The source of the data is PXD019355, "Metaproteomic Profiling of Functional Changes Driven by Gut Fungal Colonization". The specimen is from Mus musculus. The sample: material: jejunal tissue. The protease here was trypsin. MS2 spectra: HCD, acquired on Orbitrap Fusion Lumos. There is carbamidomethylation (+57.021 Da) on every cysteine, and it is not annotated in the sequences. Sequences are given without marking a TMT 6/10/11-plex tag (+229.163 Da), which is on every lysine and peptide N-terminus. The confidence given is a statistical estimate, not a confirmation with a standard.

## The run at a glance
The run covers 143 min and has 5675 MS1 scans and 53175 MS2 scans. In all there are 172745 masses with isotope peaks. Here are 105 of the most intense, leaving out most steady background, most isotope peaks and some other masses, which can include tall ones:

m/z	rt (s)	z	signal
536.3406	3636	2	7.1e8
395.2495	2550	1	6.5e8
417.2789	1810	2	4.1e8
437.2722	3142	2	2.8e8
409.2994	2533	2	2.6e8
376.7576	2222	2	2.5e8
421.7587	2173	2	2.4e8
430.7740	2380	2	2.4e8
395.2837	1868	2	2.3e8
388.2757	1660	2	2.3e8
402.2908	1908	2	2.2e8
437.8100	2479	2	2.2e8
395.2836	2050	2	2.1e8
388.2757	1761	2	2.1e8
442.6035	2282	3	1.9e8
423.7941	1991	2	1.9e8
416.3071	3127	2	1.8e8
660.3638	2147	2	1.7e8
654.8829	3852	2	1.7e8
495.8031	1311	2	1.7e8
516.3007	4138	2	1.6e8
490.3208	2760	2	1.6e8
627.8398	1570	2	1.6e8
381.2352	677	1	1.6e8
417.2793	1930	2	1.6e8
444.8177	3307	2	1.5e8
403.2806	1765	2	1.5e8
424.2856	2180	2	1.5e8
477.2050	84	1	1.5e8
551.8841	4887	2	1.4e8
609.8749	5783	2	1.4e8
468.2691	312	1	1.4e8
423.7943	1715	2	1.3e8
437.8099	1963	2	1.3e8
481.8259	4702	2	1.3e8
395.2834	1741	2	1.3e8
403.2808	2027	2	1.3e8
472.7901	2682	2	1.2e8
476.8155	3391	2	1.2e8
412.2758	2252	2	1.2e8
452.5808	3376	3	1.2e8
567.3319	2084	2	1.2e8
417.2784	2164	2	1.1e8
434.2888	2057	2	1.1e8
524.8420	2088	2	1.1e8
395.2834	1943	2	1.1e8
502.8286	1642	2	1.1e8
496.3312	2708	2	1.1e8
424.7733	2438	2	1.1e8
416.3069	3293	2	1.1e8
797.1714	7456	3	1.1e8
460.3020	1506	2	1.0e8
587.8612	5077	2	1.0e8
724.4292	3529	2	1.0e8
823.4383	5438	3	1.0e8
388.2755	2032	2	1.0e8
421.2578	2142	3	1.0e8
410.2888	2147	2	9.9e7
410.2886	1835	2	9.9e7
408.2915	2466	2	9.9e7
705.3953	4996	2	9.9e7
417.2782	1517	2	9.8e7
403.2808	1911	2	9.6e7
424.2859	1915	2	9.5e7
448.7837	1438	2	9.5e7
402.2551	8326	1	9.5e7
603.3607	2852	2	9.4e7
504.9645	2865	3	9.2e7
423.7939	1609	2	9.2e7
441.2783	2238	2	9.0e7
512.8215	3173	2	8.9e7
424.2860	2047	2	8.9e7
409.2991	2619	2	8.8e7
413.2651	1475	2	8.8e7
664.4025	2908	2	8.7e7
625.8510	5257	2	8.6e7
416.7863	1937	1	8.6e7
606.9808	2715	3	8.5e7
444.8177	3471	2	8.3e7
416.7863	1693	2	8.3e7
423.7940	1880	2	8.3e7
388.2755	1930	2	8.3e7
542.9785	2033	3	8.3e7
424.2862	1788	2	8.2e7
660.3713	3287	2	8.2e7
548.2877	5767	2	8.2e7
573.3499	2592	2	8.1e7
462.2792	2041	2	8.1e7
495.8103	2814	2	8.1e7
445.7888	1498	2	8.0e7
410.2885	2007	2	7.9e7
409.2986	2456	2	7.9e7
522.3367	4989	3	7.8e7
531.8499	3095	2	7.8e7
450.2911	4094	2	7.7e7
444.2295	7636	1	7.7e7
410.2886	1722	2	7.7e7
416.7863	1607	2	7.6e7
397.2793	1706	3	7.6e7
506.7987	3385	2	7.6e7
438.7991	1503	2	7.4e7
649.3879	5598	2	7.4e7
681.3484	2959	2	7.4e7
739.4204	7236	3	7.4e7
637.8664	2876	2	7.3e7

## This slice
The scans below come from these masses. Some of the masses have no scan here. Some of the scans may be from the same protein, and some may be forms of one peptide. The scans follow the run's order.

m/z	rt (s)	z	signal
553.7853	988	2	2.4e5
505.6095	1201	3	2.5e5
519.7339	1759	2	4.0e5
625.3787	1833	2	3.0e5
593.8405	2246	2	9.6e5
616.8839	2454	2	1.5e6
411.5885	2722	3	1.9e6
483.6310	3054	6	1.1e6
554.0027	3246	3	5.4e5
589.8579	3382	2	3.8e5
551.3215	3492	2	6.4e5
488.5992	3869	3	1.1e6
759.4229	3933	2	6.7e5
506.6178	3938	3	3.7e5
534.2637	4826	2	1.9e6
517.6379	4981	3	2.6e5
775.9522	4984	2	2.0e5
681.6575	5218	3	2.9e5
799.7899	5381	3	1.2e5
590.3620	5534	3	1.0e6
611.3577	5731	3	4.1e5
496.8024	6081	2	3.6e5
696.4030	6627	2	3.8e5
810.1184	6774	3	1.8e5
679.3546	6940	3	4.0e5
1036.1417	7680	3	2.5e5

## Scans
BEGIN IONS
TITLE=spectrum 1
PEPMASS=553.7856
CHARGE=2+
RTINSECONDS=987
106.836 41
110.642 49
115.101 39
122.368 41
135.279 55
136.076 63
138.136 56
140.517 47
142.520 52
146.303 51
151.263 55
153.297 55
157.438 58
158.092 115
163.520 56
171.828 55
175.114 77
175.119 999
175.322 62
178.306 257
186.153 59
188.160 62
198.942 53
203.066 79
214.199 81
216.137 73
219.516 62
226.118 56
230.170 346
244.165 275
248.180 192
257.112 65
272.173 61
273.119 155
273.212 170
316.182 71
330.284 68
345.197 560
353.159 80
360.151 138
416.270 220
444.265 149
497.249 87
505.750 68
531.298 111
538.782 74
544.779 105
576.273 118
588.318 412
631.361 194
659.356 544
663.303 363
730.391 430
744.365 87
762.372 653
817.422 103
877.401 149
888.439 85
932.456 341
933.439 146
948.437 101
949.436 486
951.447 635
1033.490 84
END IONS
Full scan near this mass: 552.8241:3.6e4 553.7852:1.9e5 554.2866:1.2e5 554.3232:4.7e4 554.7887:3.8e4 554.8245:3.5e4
Possible peptides: {"DVSGAASDR": "99%"}
Fragment assignments:
| m/z | ion |
|---|---|
| 158.092 | y1-NH3 |
| 175.119 | y1 |
| 203.066 | int. SD |
| 230.170 | cleaved tag |
| 273.119 | y2-NH3 |
| 345.197 | b1 |
| 360.151 | y3-NH3 |
| 416.270 | a2 |
| 444.265 | b2 |
| 531.298 | b3 |
| 544.779 | precursor-H2O++ |
| 576.273 | y6 |
| 588.318 | b4 |
| 631.361 | a5 |
| 659.356 | b5 |
| 663.303 | y7 |
| 730.391 | b6 |
| 744.365 | y8-H2O |
| 762.372 | y8 |
| 817.422 | b7 |
| 932.456 | b8 |

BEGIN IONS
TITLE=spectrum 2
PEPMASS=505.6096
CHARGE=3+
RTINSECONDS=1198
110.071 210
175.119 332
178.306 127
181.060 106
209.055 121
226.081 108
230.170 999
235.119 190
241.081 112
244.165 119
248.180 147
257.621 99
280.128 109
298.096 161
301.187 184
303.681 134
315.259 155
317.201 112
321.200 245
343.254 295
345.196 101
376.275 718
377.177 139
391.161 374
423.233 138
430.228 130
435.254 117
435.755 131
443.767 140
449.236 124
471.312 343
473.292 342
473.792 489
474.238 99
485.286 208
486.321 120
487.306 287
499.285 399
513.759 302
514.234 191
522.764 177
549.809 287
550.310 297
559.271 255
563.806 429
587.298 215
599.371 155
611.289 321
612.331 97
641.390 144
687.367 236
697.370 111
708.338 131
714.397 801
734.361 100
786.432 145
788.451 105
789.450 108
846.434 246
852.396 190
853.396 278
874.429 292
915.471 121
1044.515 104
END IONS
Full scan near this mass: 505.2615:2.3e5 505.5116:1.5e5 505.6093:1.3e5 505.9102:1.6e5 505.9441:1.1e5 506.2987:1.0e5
Possible peptides: {"LQQDCHQK": "98%"}
Fragment assignments:
| m/z | ion |
|---|---|
| 110.071 | imm(H) |
| 230.170 | cleaved tag |
| 315.259 | a1 |
| 321.200 | y3++ |
| 343.254 | b1 |
| 376.275 | y1 |
| 471.312 | b2 |
| 486.321 | y2-H2O |
| 487.306 | y2-NH3 |
| 599.371 | b3 |
| 641.390 | y3 |
| 697.370 | b4-NH3 |
| 714.397 | b4 |
| 846.434 | a5 |
| 874.429 | b5 |
| 1044.515 | y6 |

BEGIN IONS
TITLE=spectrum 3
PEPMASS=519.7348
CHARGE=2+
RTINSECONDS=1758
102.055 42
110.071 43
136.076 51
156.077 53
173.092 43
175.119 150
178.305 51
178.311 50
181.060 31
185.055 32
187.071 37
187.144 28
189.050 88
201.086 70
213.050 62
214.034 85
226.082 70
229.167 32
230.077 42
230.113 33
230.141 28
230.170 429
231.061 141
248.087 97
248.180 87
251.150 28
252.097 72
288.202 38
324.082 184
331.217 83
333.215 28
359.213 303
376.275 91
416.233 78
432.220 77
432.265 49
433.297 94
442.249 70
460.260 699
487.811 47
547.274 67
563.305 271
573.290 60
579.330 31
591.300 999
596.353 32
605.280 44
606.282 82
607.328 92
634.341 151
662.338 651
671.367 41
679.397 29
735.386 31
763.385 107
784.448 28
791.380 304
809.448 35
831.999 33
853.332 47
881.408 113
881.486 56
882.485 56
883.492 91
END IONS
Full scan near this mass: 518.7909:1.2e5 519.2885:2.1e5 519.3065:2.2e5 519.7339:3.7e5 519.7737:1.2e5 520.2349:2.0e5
Possible peptides: {"ETMAEND": "90%"}
Fragment assignments:
| m/z | ion |
|---|---|
| 102.055 | imm(E) |
| 173.092 | int. AE-CO |
| 201.086 | int. AE |
| 230.077 | y2-H2O |
| 230.170 | cleaved tag |
| 231.061 | y2-NH3 |
| 248.087 | y2 |
| 331.217 | a1 |
| 359.213 | b1 |
| 432.265 | a2 |
| 442.249 | b2-H2O |
| 460.260 | b2 |
| 563.305 | a3 |
| 573.290 | b3-H2O |
| 591.300 | b3 |
| 634.341 | a4 |
| 662.338 | b4 |
| 763.385 | a5 |
| 791.380 | b5 |

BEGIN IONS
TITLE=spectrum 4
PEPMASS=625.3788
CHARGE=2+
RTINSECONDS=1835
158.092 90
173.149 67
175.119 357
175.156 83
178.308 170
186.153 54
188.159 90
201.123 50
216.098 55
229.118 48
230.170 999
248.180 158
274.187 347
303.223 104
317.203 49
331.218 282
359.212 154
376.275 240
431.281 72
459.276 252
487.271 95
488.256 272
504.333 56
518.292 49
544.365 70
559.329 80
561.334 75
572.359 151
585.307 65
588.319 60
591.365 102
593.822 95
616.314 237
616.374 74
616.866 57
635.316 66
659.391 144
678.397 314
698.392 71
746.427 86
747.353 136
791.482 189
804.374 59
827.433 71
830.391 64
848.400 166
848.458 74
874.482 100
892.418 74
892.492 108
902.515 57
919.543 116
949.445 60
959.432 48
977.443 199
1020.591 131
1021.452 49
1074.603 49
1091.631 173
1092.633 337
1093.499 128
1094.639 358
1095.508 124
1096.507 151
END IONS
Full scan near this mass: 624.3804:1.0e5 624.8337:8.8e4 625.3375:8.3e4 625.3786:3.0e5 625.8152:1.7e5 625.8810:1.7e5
Possible peptides: {"TQLSSQK": "99%"}
Fragment assignments:
| m/z | ion |
|---|---|
| 230.170 | cleaved tag |
| 303.223 | a1 |
| 331.218 | b1 |
| 376.275 | y1 |
| 431.281 | a2 |
| 459.276 | b2 |
| 504.333 | y2 |
| 544.365 | a3 |
| 572.359 | b3 |
| 591.365 | y3 |
| 616.374 | precursor-H2O++ |
| 616.866 | precursor-NH3++ |
| 659.391 | b4 |
| 678.397 | y4 |
| 746.427 | b5 |
| 791.482 | y5 |
| 874.482 | b6 |
| 902.515 | y6-NH3 |
| 919.543 | y6 |
Probable second peptide in the scan: EQEMTEVR (2+), giving y1 175.119, y2 274.187, b2 487.271, b3 616.314, y5 635.316, b4 747.353, b5 848.400, y7 892.418, b6 977.443

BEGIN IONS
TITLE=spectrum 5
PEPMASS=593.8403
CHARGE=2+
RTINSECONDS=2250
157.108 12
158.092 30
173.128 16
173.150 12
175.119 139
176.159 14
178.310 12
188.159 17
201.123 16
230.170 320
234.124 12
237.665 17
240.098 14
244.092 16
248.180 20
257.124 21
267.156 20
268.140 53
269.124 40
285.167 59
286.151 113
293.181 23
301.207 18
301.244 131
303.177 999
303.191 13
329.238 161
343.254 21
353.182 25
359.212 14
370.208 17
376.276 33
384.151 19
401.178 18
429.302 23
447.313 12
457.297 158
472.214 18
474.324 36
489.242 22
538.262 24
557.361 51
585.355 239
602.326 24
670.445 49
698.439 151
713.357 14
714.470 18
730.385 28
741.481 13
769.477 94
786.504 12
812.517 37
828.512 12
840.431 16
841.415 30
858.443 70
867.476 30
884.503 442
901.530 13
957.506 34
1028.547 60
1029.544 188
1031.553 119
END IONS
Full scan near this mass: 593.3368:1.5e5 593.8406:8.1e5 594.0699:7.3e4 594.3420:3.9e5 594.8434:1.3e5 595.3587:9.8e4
Possible peptides: {"VQQLADQR": "99%"}
Fragment assignments:
| m/z | ion |
|---|---|
| 157.108 | y1-H2O |
| 158.092 | y1-NH3 |
| 175.119 | y1 |
| 230.170 | cleaved tag |
| 244.092 | int. DQ |
| 257.124 | int. QQ |
| 285.167 | y2-H2O |
| 286.151 | y2-NH3 |
| 301.244 | a1 |
| 303.177 | y2 |
| 329.238 | b1 |
| 370.208 | int. QQL |
| 401.178 | y3-NH3 |
| 429.302 | a2 |
| 457.297 | b2 |
| 472.214 | y4-NH3 |
| 489.242 | y4 |
| 557.361 | a3 |
| 585.355 | b3 |
| 602.326 | y5 |
| 670.445 | a4 |
| 698.439 | b4 |
| 713.357 | y6-NH3 |
| 730.385 | y6 |
| 741.481 | a5 |
| 769.477 | b5 |
| 840.431 | y7-H2O |
| 841.415 | y7-NH3 |
| 858.443 | y7 |
| 867.476 | b6-NH3 |
| 884.503 | b6 |

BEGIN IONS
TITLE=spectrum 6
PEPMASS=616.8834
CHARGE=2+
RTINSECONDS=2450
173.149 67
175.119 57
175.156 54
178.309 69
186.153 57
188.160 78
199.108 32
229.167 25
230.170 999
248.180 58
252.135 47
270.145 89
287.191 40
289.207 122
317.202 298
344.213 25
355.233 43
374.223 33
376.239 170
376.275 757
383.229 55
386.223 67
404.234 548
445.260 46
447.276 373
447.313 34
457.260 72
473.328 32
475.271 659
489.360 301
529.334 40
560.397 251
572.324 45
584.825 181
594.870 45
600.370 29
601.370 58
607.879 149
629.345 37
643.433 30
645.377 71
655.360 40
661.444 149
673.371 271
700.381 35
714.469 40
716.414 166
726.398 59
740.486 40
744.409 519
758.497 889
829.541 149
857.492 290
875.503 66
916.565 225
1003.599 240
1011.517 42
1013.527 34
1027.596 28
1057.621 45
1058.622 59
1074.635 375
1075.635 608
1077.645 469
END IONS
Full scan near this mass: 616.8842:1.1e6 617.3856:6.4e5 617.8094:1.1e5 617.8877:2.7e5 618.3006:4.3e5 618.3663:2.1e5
Possible peptides: {"SSAPTAIK": "99%"}
Fragment assignments:
| m/z | ion |
|---|---|
| 199.108 | int. PT |
| 230.170 | cleaved tag |
| 252.135 | int. APT-H2O |
| 270.145 | int. APT |
| 289.207 | a1 |
| 317.202 | b1 |
| 376.239 | a2 |
| 376.275 | y1 |
| 383.229 | int. PTAI |
| 386.223 | b2-H2O |
| 404.234 | b2 |
| 447.276 | a3 |
| 457.260 | b3-H2O |
| 475.271 | b3 |
| 489.360 | y2 |
| 560.397 | y3 |
| 572.324 | b4 |
| 607.879 | precursor-H2O++ |
| 643.433 | y4-H2O |
| 645.377 | a5 |
| 655.360 | b5-H2O |
| 661.444 | y4 |
| 673.371 | b5 |
| 716.414 | a6 |
| 726.398 | b6-H2O |
| 740.486 | y5-H2O |
| 744.409 | b6 |
| 758.497 | y5 |
| 829.541 | y6 |
| 857.492 | b7 |
| 916.565 | y7 |

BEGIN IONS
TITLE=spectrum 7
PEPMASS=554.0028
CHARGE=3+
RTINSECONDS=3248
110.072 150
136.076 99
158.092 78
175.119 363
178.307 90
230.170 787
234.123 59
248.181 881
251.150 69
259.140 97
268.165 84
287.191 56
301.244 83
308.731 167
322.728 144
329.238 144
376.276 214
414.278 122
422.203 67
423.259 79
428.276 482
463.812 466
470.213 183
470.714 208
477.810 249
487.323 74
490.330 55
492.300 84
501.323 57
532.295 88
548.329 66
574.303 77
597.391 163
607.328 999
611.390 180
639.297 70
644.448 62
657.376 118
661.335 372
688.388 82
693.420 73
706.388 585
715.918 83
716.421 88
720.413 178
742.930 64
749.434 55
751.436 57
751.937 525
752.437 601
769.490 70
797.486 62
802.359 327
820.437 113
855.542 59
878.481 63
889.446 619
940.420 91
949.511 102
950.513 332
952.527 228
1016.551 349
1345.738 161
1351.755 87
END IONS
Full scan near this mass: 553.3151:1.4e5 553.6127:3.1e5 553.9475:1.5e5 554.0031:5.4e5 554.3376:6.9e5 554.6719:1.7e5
Possible peptides: {"GKPNVPGIYTR": "99%"}
Fragment assignments:
| m/z | ion |
|---|---|
| 136.076 | imm(Y) |
| 158.092 | y1-NH3 |
| 175.119 | y1 |
| 230.170 | cleaved tag |
| 259.140 | y2-NH3 |
| 268.165 | int. PGI |
| 287.191 | b1 |
| 322.728 | b2++ |
| 422.203 | y3-NH3 |
| 428.276 | b4++ |
| 477.810 | b5++ |
| 548.329 | precursor-NH3+++ |
| 611.390 | b8++ |
| 644.448 | b2 |
| 706.388 | y6 |
| 855.542 | b4 |
| 1016.551 | y9 |

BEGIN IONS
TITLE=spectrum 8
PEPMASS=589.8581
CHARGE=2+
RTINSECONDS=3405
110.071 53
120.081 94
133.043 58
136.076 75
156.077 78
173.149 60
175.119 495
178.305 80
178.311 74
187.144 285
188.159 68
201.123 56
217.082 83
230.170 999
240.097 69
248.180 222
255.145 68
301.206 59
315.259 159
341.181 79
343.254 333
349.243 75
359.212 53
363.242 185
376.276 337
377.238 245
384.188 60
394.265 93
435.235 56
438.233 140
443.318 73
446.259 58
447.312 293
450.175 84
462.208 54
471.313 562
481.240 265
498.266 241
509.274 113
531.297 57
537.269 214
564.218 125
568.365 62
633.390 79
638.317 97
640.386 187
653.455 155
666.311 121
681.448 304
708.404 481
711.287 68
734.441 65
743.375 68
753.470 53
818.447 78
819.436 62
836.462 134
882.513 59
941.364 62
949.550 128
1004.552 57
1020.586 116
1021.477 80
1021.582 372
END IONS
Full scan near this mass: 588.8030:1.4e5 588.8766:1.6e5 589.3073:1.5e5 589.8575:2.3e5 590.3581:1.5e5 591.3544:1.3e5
Possible peptides: {"LQPLPPER": "95%"}
Fragment assignments:
| m/z | ion |
|---|---|
| 175.119 | y1 |
| 230.170 | cleaved tag |
| 315.259 | a1 |
| 343.254 | b1 |
| 384.188 | y3-NH3 |
| 443.318 | a2 |
| 471.313 | b2 |
| 481.240 | y4-NH3 |
| 498.266 | y4 |
| 568.365 | b3 |
| 653.455 | a4 |
| 681.448 | b4 |
| 708.404 | y6 |
| 818.447 | y7-H2O |
| 819.436 | y7-NH3 |
| 836.462 | y7 |

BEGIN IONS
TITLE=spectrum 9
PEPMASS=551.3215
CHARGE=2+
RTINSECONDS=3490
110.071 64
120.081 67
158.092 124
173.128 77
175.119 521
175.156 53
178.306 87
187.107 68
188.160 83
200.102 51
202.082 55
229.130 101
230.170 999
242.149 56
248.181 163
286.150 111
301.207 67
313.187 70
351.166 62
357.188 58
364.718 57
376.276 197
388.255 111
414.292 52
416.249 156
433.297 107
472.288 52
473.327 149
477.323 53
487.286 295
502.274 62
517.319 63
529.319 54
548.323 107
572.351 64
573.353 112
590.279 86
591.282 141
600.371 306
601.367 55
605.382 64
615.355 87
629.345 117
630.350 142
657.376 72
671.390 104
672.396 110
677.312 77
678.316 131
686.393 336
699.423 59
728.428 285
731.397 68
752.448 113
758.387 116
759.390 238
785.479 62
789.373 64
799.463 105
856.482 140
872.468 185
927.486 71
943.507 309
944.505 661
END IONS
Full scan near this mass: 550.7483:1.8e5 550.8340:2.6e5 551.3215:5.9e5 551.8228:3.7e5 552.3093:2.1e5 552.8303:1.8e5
Possible peptides: {"WALQAGAR": "99%"}
Fragment assignments:
| m/z | ion |
|---|---|
| 158.092 | y1-NH3 |
| 175.119 | y1 |
| 200.102 | int. AGA |
| 229.130 | y2-NH3 |
| 230.170 | cleaved tag |
| 286.150 | y3-NH3 |
| 313.187 | int. ALQ |
| 357.188 | y4-NH3 |
| 388.255 | a1 |
| 416.249 | b1 |
| 487.286 | b2 |
| 502.274 | y5 |
| 600.371 | b3 |
| 615.355 | y6 |
| 686.393 | y7 |
| 728.428 | b4 |
| 799.463 | b5 |
| 856.482 | b6 |

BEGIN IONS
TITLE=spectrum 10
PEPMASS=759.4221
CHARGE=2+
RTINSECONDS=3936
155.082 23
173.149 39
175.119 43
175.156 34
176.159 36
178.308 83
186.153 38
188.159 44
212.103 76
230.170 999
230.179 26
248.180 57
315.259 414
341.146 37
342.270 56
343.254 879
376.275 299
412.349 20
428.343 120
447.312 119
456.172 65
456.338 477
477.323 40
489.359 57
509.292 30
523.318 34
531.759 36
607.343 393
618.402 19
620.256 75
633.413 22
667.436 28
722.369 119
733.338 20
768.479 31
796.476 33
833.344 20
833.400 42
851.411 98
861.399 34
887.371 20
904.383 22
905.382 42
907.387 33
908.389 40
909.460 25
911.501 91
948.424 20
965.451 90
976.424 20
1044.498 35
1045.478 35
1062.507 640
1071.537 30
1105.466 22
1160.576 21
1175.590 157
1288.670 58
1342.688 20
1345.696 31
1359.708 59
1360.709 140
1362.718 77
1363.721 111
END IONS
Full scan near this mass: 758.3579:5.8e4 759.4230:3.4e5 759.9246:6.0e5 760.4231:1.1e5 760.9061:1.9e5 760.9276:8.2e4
Possible peptides: {"LLPNEDCAK": "99%"}
Fragment assignments:
| m/z | ion |
|---|---|
| 212.103 | int. PN |
| 230.170 | cleaved tag |
| 315.259 | a1 |
| 341.146 | int. PNE |
| 343.254 | b1 |
| 376.275 | y1 |
| 428.343 | a2 |
| 447.312 | y2 |
| 456.172 | int. PNED |
| 456.338 | b2 |
| 531.759 | y7++ |
| 607.343 | y3 |
| 667.436 | b4 |
| 722.369 | y4 |
| 768.479 | a5 |
| 796.476 | b5 |
| 833.400 | y5-H2O |
| 851.411 | y5 |
| 911.501 | b6 |
| 948.424 | y6-NH3 |
| 965.451 | y6 |
| 1044.498 | y7-H2O |
| 1045.478 | y7-NH3 |
| 1062.507 | y7 |
| 1071.537 | b7 |
| 1175.590 | y8 |

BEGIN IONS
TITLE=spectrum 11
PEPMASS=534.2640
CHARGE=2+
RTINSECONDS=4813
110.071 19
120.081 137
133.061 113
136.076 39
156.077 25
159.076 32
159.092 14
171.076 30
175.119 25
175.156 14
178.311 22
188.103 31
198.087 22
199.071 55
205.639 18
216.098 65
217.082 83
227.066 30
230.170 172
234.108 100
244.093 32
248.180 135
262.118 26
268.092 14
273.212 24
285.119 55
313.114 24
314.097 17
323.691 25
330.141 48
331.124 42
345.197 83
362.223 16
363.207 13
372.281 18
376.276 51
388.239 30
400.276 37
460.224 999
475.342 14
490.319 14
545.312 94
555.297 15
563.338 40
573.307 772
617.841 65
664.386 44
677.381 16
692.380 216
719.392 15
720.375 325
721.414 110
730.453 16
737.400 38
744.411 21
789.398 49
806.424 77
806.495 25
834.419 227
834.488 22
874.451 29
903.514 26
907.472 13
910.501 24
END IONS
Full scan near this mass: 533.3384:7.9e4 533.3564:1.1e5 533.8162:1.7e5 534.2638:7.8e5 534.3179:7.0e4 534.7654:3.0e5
Possible peptides: none found

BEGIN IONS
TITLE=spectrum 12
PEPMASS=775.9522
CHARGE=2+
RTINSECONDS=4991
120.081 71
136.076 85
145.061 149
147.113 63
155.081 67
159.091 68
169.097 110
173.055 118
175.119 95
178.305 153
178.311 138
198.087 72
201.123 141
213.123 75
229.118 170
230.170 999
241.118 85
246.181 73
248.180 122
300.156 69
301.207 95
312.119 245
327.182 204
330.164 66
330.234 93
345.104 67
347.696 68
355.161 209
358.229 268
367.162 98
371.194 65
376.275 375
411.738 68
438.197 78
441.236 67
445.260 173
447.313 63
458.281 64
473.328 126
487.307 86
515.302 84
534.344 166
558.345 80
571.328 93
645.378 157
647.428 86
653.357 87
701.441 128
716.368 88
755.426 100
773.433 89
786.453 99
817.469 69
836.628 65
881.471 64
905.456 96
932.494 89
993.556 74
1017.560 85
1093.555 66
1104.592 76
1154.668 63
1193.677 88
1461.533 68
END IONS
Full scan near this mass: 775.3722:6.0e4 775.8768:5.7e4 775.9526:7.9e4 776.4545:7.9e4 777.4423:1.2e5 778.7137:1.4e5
Possible peptides: {"QSLSQMLSAK": "99%"}
Fragment assignments:
| m/z | ion |
|---|---|
| 230.170 | cleaved tag |
| 330.234 | a1 |
| 358.229 | b1 |
| 376.275 | y1 |
| 445.260 | b2 |
| 447.313 | y2 |
| 534.344 | y3 |
| 558.345 | b3 |
| 645.378 | b4 |
| 647.428 | y4 |
| 755.426 | b5-H2O |
| 773.433 | b5 |
| 993.556 | y7 |
| 1017.560 | b7 |
| 1104.592 | b8 |
| 1193.677 | y9 |

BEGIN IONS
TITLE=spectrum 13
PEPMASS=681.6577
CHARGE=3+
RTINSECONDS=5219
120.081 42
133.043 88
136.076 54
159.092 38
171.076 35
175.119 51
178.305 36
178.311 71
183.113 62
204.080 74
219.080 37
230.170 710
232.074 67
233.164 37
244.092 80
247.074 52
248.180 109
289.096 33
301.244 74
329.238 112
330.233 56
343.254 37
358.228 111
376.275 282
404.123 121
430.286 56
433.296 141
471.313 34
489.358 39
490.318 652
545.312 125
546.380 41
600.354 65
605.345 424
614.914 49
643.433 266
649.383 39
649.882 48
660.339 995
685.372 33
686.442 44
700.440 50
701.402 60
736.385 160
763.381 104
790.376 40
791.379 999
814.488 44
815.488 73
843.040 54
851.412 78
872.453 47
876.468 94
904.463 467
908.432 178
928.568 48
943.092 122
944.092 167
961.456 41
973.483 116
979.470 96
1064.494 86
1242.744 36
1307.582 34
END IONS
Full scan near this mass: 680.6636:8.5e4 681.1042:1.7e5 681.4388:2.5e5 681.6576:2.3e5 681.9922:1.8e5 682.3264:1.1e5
Possible peptides: {"VTDDMLCAGDMDGGK": "99%"}
Fragment assignments:
| m/z | ion |
|---|---|
| 133.043 | imm(C(cam)) |
| 204.080 | int. CA-CO |
| 219.080 | int. DM-CO |
| 230.170 | cleaved tag |
| 232.074 | int. CA |
| 244.092 | int. AGD |
| 247.074 | int. DM |
| 289.096 | int. CAG |
| 301.244 | a1 |
| 329.238 | b1 |
| 376.275 | y1 |
| 404.123 | int. CAGD |
| 430.286 | b2 |
| 433.296 | y2 |
| 490.318 | y3 |
| 545.312 | b3 |
| 605.345 | y4 |
| 660.339 | b4 |
| 736.385 | y5 |
| 763.381 | a5 |
| 791.379 | b5 |
| 851.412 | y6 |
| 876.468 | a6 |
| 904.463 | b6 |
| 908.432 | y7 |
| 961.456 | y8-H2O |
| 979.470 | y8 |
| 1064.494 | b7 |
| 1307.582 | b10 |

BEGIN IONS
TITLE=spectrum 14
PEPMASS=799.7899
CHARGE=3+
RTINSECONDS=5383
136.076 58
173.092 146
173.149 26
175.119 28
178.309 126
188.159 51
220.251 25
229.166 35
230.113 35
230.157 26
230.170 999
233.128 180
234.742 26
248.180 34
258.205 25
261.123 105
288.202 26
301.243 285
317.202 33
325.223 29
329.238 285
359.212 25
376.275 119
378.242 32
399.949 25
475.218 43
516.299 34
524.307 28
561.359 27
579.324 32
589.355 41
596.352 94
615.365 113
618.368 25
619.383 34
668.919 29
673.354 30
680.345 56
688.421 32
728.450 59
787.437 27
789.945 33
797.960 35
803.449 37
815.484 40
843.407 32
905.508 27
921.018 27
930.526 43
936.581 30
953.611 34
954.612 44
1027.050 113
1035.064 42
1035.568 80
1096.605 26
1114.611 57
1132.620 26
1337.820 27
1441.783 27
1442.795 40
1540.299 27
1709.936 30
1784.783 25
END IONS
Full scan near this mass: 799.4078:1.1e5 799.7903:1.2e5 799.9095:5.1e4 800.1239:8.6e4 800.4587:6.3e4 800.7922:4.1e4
Possible peptides: {"VPYVDEEGNLVKPLRPN": "99%"}
Fragment assignments:
| m/z | ion |
|---|---|
| 136.076 | imm(Y) |
| 230.113 | y2 |
| 230.170 | cleaved tag |
| 301.243 | a1 |
| 329.238 | b1 |
| 475.218 | int. PYVD |
| 561.359 | a3 |
| 579.324 | y5-NH3 |
| 589.355 | b3 |
| 596.352 | y5 |
| 668.919 | y10++ |
| 688.421 | b4 |
| 797.960 | y12++ |
| 803.449 | b5 |
| 936.581 | y6-NH3 |
| 953.611 | y6 |
| 1035.064 | y16++ |
| 1035.568 | y16++ isotope |
| 1709.936 | y13 |

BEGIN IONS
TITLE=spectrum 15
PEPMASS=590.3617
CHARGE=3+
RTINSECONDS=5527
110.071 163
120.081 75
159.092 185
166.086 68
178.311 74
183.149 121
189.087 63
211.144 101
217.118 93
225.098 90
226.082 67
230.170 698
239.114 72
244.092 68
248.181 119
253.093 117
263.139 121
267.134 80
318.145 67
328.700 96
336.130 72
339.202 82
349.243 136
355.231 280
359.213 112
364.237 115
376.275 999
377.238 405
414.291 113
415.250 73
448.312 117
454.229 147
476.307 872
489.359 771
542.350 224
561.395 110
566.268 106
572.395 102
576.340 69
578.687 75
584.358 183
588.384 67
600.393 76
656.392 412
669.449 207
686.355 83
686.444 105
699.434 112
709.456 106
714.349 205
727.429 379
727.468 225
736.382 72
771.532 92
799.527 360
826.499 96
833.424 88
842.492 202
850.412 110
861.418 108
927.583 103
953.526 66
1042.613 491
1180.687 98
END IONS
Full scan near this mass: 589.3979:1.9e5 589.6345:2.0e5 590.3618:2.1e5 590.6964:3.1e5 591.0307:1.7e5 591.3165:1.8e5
Possible peptides: {"FVLPLQDHTIK": "99%"}
Fragment assignments:
| m/z | ion |
|---|---|
| 110.071 | imm(H) |
| 120.081 | imm(F) |
| 183.149 | int. LP-CO |
| 211.144 | int. LP |
| 225.098 | int. DH-CO |
| 230.170 | cleaved tag |
| 239.114 | int. HT |
| 244.092 | int. QD |
| 253.093 | int. DH |
| 339.202 | int. PLQ |
| 349.243 | a1 |
| 355.231 | y4-H2O++ |
| 364.237 | y4++ |
| 376.275 | y1 |
| 377.238 | b1 |
| 448.312 | a2 |
| 454.229 | int. PLQD |
| 476.307 | b2 |
| 489.359 | y2 |
| 561.395 | a3 |
| 572.395 | y3-H2O |
| 584.358 | precursor-H2O+++ |
| 686.444 | b4 |
| 709.456 | y4-H2O |
| 727.468 | y4 |
| 771.532 | a5 |
| 799.527 | b5 |
| 842.492 | y5 |
| 927.583 | b6 |
| 953.526 | y6-NH3 |
| 1042.613 | b7 |
| 1180.687 | y8 |

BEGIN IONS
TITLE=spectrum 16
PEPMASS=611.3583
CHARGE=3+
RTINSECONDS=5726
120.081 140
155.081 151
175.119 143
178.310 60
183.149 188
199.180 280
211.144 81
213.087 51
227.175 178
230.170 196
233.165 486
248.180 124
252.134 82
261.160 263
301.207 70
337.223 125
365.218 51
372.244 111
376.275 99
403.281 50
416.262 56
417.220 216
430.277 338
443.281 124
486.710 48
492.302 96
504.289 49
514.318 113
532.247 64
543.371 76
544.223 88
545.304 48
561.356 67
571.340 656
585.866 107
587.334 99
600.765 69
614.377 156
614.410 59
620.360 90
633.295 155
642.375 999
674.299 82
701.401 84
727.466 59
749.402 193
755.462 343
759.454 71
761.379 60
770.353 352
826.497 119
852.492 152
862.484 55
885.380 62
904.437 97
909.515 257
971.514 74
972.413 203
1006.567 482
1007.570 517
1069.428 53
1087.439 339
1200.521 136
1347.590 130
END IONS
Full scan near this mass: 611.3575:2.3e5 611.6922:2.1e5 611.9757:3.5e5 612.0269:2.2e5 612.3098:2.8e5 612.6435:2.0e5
Possible peptides: {"AAAAGALAPGPLPDLAAR": "99%"}
Fragment assignments:
| m/z | ion |
|---|---|
| 175.119 | y1 |
| 230.170 | cleaved tag |
| 252.134 | int. PGP |
| 301.207 | b1 |
| 365.218 | int. PGPL |
| 372.244 | b2 |
| 430.277 | y4 |
| 443.281 | b3 |
| 514.318 | b4 |
| 545.304 | y5 |
| 571.340 | b5 |
| 587.334 | y12-NH3++ |
| 614.377 | a6 |
| 642.375 | b6 |
| 727.466 | a7 |
| 755.462 | b7 |
| 826.497 | b8 |
| 852.492 | y8 |
| 909.515 | y9 |
| 1006.567 | y10 |
| 1007.570 | y10 isotope |

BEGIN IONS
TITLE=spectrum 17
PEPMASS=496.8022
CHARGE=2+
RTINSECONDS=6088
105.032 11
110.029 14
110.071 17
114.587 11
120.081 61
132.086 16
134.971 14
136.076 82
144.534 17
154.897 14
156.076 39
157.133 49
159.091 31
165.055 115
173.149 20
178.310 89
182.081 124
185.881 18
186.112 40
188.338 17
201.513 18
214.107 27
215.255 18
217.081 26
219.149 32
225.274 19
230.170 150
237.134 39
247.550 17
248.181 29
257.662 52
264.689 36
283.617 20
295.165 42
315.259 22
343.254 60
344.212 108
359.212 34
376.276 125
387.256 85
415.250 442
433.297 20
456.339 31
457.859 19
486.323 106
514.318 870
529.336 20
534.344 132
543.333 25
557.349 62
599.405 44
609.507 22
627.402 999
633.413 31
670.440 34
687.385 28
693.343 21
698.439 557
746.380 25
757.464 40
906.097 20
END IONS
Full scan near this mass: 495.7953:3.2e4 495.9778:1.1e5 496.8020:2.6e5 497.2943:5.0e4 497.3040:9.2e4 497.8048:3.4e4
Possible peptides: {"NAVLAIY": "98%"}
Fragment assignments:
| m/z | ion |
|---|---|
| 136.076 | imm(Y) |
| 182.081 | y1 |
| 230.170 | cleaved tag |
| 295.165 | y2 |
| 344.212 | b1 |
| 387.256 | a2 |
| 415.250 | b2 |
| 486.323 | a3 |
| 514.318 | b3 |
| 599.405 | a4 |
| 627.402 | b4 |
| 670.440 | a5 |
| 698.439 | b5 |

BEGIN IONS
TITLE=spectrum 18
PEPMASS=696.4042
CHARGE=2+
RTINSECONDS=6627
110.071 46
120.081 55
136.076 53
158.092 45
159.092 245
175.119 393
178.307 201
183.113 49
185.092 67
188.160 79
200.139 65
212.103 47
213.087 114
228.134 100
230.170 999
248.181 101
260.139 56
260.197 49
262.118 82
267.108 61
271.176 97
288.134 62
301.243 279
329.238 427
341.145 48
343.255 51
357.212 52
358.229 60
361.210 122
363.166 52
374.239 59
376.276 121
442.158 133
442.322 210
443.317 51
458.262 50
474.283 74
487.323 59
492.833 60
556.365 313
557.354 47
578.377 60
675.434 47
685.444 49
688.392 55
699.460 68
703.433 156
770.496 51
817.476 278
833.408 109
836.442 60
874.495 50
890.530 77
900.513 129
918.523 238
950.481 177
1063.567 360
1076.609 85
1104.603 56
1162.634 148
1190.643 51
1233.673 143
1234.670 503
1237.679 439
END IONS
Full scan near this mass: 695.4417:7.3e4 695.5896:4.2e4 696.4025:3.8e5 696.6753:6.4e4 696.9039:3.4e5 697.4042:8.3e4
Possible peptides: {"VLNFNTWIR": "99%"}
Fragment assignments:
| m/z | ion |
|---|---|
| 120.081 | imm(F) |
| 158.092 | y1-NH3 |
| 159.092 | imm(W) |
| 175.119 | y1 |
| 200.139 | int. LN-CO |
| 228.134 | int. LN |
| 230.170 | cleaved tag |
| 260.139 | int. TW-CO |
| 262.118 | int. NF |
| 271.176 | y2-NH3 |
| 288.134 | int. TW |
| 301.243 | a1 |
| 329.238 | b1 |
| 363.166 | int. FNT |
| 442.322 | b2 |
| 474.283 | y3 |
| 556.365 | b3 |
| 675.434 | a4 |
| 703.433 | b4 |
| 817.476 | b5 |
| 836.442 | y6 |
| 890.530 | a6 |
| 900.513 | b6-H2O |
| 918.523 | b6 |
| 950.481 | y7 |
| 1063.567 | y8 |
| 1076.609 | a7 |
| 1104.603 | b7 |

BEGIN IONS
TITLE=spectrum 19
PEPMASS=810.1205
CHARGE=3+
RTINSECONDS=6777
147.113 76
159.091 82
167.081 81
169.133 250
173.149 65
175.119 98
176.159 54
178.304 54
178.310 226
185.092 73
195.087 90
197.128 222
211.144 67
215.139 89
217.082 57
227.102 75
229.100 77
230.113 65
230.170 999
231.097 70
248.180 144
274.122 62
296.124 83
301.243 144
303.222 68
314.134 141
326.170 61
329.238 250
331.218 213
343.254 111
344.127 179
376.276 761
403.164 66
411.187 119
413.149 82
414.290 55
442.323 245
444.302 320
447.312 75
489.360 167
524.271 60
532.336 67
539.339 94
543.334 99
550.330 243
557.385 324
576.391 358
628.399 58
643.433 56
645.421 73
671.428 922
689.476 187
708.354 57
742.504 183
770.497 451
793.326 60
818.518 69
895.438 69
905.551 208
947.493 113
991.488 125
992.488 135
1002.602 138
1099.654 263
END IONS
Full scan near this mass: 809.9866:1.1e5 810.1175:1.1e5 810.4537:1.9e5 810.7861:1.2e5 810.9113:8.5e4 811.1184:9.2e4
Possible peptides: {"TLINVPMDSEPPSEISLK": "99%"}
Fragment assignments:
| m/z | ion |
|---|---|
| 167.081 | int. PS-H2O |
| 169.133 | int. VP-CO |
| 185.092 | int. PS |
| 197.128 | int. VP |
| 217.082 | int. SE |
| 227.102 | int. EP |
| 229.100 | int. PM |
| 230.170 | cleaved tag |
| 296.124 | int. SEP-H2O |
| 303.222 | a1 |
| 314.134 | int. SEP |
| 331.218 | b1 |
| 344.127 | int. PMD |
| 376.276 | y1 |
| 411.187 | int. SEPP |
| 444.302 | b2 |
| 489.360 | y2 |
| 524.271 | int. PPSEI |
| 550.330 | y8++ |
| 557.385 | b3 |
| 576.391 | y3 |
| 643.433 | a4 |
| 671.428 | b4 |
| 689.476 | y4 |
| 742.504 | a5 |
| 770.497 | b5 |
| 818.518 | y5 |
| 905.551 | y6 |
| 1002.602 | y7 |
| 1099.654 | y8 |

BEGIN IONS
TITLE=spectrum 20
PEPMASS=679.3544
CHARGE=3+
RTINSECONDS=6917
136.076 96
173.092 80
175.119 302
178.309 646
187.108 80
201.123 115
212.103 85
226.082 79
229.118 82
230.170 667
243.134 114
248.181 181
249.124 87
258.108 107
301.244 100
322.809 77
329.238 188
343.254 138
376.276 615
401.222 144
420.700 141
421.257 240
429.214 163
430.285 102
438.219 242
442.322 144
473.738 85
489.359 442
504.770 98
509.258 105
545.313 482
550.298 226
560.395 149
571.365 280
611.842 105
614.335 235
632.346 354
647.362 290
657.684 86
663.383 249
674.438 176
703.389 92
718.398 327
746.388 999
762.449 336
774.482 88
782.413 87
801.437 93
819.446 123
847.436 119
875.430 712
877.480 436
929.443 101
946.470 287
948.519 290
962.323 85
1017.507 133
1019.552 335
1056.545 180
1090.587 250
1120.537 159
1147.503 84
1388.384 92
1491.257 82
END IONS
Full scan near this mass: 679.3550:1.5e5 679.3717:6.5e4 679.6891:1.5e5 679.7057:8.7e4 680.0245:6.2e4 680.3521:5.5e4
Possible peptides: {"LSDSNEAAAADVLEFVR": "99%"}
Fragment assignments:
| m/z | ion |
|---|---|
| 175.119 | y1 |
| 230.170 | cleaved tag |
| 243.134 | int. LE |
| 258.108 | int. AAD |
| 343.254 | b1 |
| 421.257 | y3 |
| 430.285 | b2 |
| 545.313 | b3 |
| 550.298 | y4 |
| 614.335 | b4-H2O |
| 632.346 | b4 |
| 663.383 | y5 |
| 718.398 | a5 |
| 746.388 | b5 |
| 762.449 | y6 |
| 847.436 | a6 |
| 875.430 | b6 |
| 877.480 | y7 |
| 929.443 | b7-NH3 |
| 946.470 | b7 |
| 948.519 | y8 |
| 1017.507 | b8 |
| 1019.552 | y9 |
| 1090.587 | y10 |

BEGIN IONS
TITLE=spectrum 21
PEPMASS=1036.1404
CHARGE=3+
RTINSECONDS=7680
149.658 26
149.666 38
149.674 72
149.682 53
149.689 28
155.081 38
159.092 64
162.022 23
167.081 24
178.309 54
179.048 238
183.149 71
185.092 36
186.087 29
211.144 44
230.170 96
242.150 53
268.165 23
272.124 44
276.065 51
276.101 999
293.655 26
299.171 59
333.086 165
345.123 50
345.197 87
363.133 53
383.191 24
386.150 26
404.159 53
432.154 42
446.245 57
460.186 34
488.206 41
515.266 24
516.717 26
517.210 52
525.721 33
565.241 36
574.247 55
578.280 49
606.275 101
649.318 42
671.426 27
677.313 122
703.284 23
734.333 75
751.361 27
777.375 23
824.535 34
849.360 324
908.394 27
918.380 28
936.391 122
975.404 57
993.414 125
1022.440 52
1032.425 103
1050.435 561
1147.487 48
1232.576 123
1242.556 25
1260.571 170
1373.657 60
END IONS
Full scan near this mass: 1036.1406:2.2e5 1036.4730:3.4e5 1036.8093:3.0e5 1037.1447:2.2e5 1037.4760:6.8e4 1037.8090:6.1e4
Possible peptides: {"DTCAGDSGGPLICDGVLQGITSWGPSPC": "99%"}
Fragment assignments:
| m/z | ion |
|---|---|
| 155.081 | int. GP |
| 159.092 | imm(W) |
| 167.081 | int. PS-H2O |
| 179.048 | y1 |
| 183.149 | int. PL-CO |
| 185.092 | int. PS |
| 186.087 | int. QG |
| 211.144 | int. PL |
| 230.170 | cleaved tag |
| 242.150 | int. LQ |
| 268.165 | int. GPL |
| 272.124 | int. DGV |
| 276.065 | int. CD |
| 276.101 | y2 |
| 299.171 | int. LQG |
| 333.086 | int. CDG |
| 345.123 | y3-H2O |
| 345.197 | b1 |
| 363.133 | y3 |
| 432.154 | int. CDGV |
| 446.245 | b2 |
| 460.186 | y4 |
| 517.210 | y5 |
| 578.280 | a3 |
| 606.275 | b3 |
| 649.318 | a4 |
| 677.313 | b4 |
| 703.284 | y6 |
| 734.333 | b5 |
| 849.360 | b6 |
| 908.394 | a7 |
| 918.380 | b7-H2O |
| 936.391 | b7 |
| 975.404 | b8-H2O |
| 993.414 | b8 |
| 1022.440 | a9 |
| 1032.425 | b9-H2O |
| 1050.435 | b9 |
| 1147.487 | b10 |
| 1232.576 | a11 |
| 1242.556 | b11-H2O |
| 1260.571 | b11 |
| 1373.657 | b12 |

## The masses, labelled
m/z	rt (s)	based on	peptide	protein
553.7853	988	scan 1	DVSGAASDR	Copb1
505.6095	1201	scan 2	LQQDCHQK	Cd81
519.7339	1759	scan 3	ETMAEND	Klk1
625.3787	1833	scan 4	TQLSSQK	Atp6v1h
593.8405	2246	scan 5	VQQLADQR	Uap1l1
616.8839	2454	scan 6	SSAPTAIK	Copb1
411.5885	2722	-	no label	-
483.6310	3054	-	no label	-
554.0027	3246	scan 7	GKPNVPGIYTR	Klk1
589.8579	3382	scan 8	LQPLPPER	Uap1l1 (or a close relative)
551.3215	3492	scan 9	WALQAGAR	Uap1l1
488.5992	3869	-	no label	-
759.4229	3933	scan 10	LLPNEDCAK	Klk1 (or a close relative)
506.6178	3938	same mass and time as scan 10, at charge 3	LLPNEDCAK	Klk1 (or a close relative)
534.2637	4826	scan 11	no label	-
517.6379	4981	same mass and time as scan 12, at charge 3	QSLSQMLSAK	Copb1
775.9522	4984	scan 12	QSLSQMLSAK	Copb1
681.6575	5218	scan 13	VTDDMLCAGDMDGGK	Klk1
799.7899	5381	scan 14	VPYVDEEGNLVKPLRPN	Uap1l1
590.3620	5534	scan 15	FVLPLQDHTIK	Copb1
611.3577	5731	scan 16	AAAAGALAPGPLPDLAAR	Uap1l1
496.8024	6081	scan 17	NAVLAIY	Copb1
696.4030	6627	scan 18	VLNFNTWIR	Klk1
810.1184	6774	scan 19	TLINVPMDSEPPSEISLK	Copb1
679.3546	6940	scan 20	LSDSNEAAAADVLEFVR	Copb1
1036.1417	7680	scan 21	DTCAGDSGGPLICDGVLQGITSWGPSPC	Klk1

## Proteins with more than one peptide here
- Scans 1, 6, 12, 15, 17, 19 and 20: 7 peptides of Coatomer subunit beta (Copb1, Q9JIF7). These scans cover residues 10-27, 65-75, 154-160, 272-279, 409-425, 637-646 and 806-814 of its 953 residues.
- Scans 3, 7, 10, 13, 18 and 21: 6 peptides of Kallikrein-1 (Klk1, P15947). These scans cover residues 178-186 and 192-261 of its 261 residues. 1 of the peptides could also come from a close relative.
- Scans 5, 8, 9, 14 and 16: 5 peptides of UDP-N-acetylhexosamine pyrophosphorylase-like protein 1 (Uap1l1, Q3TW96). These scans cover residues 53-78, 149-156, 361-377 and 434-441 of its 507 residues. 1 of the peptides could also come from a close relative.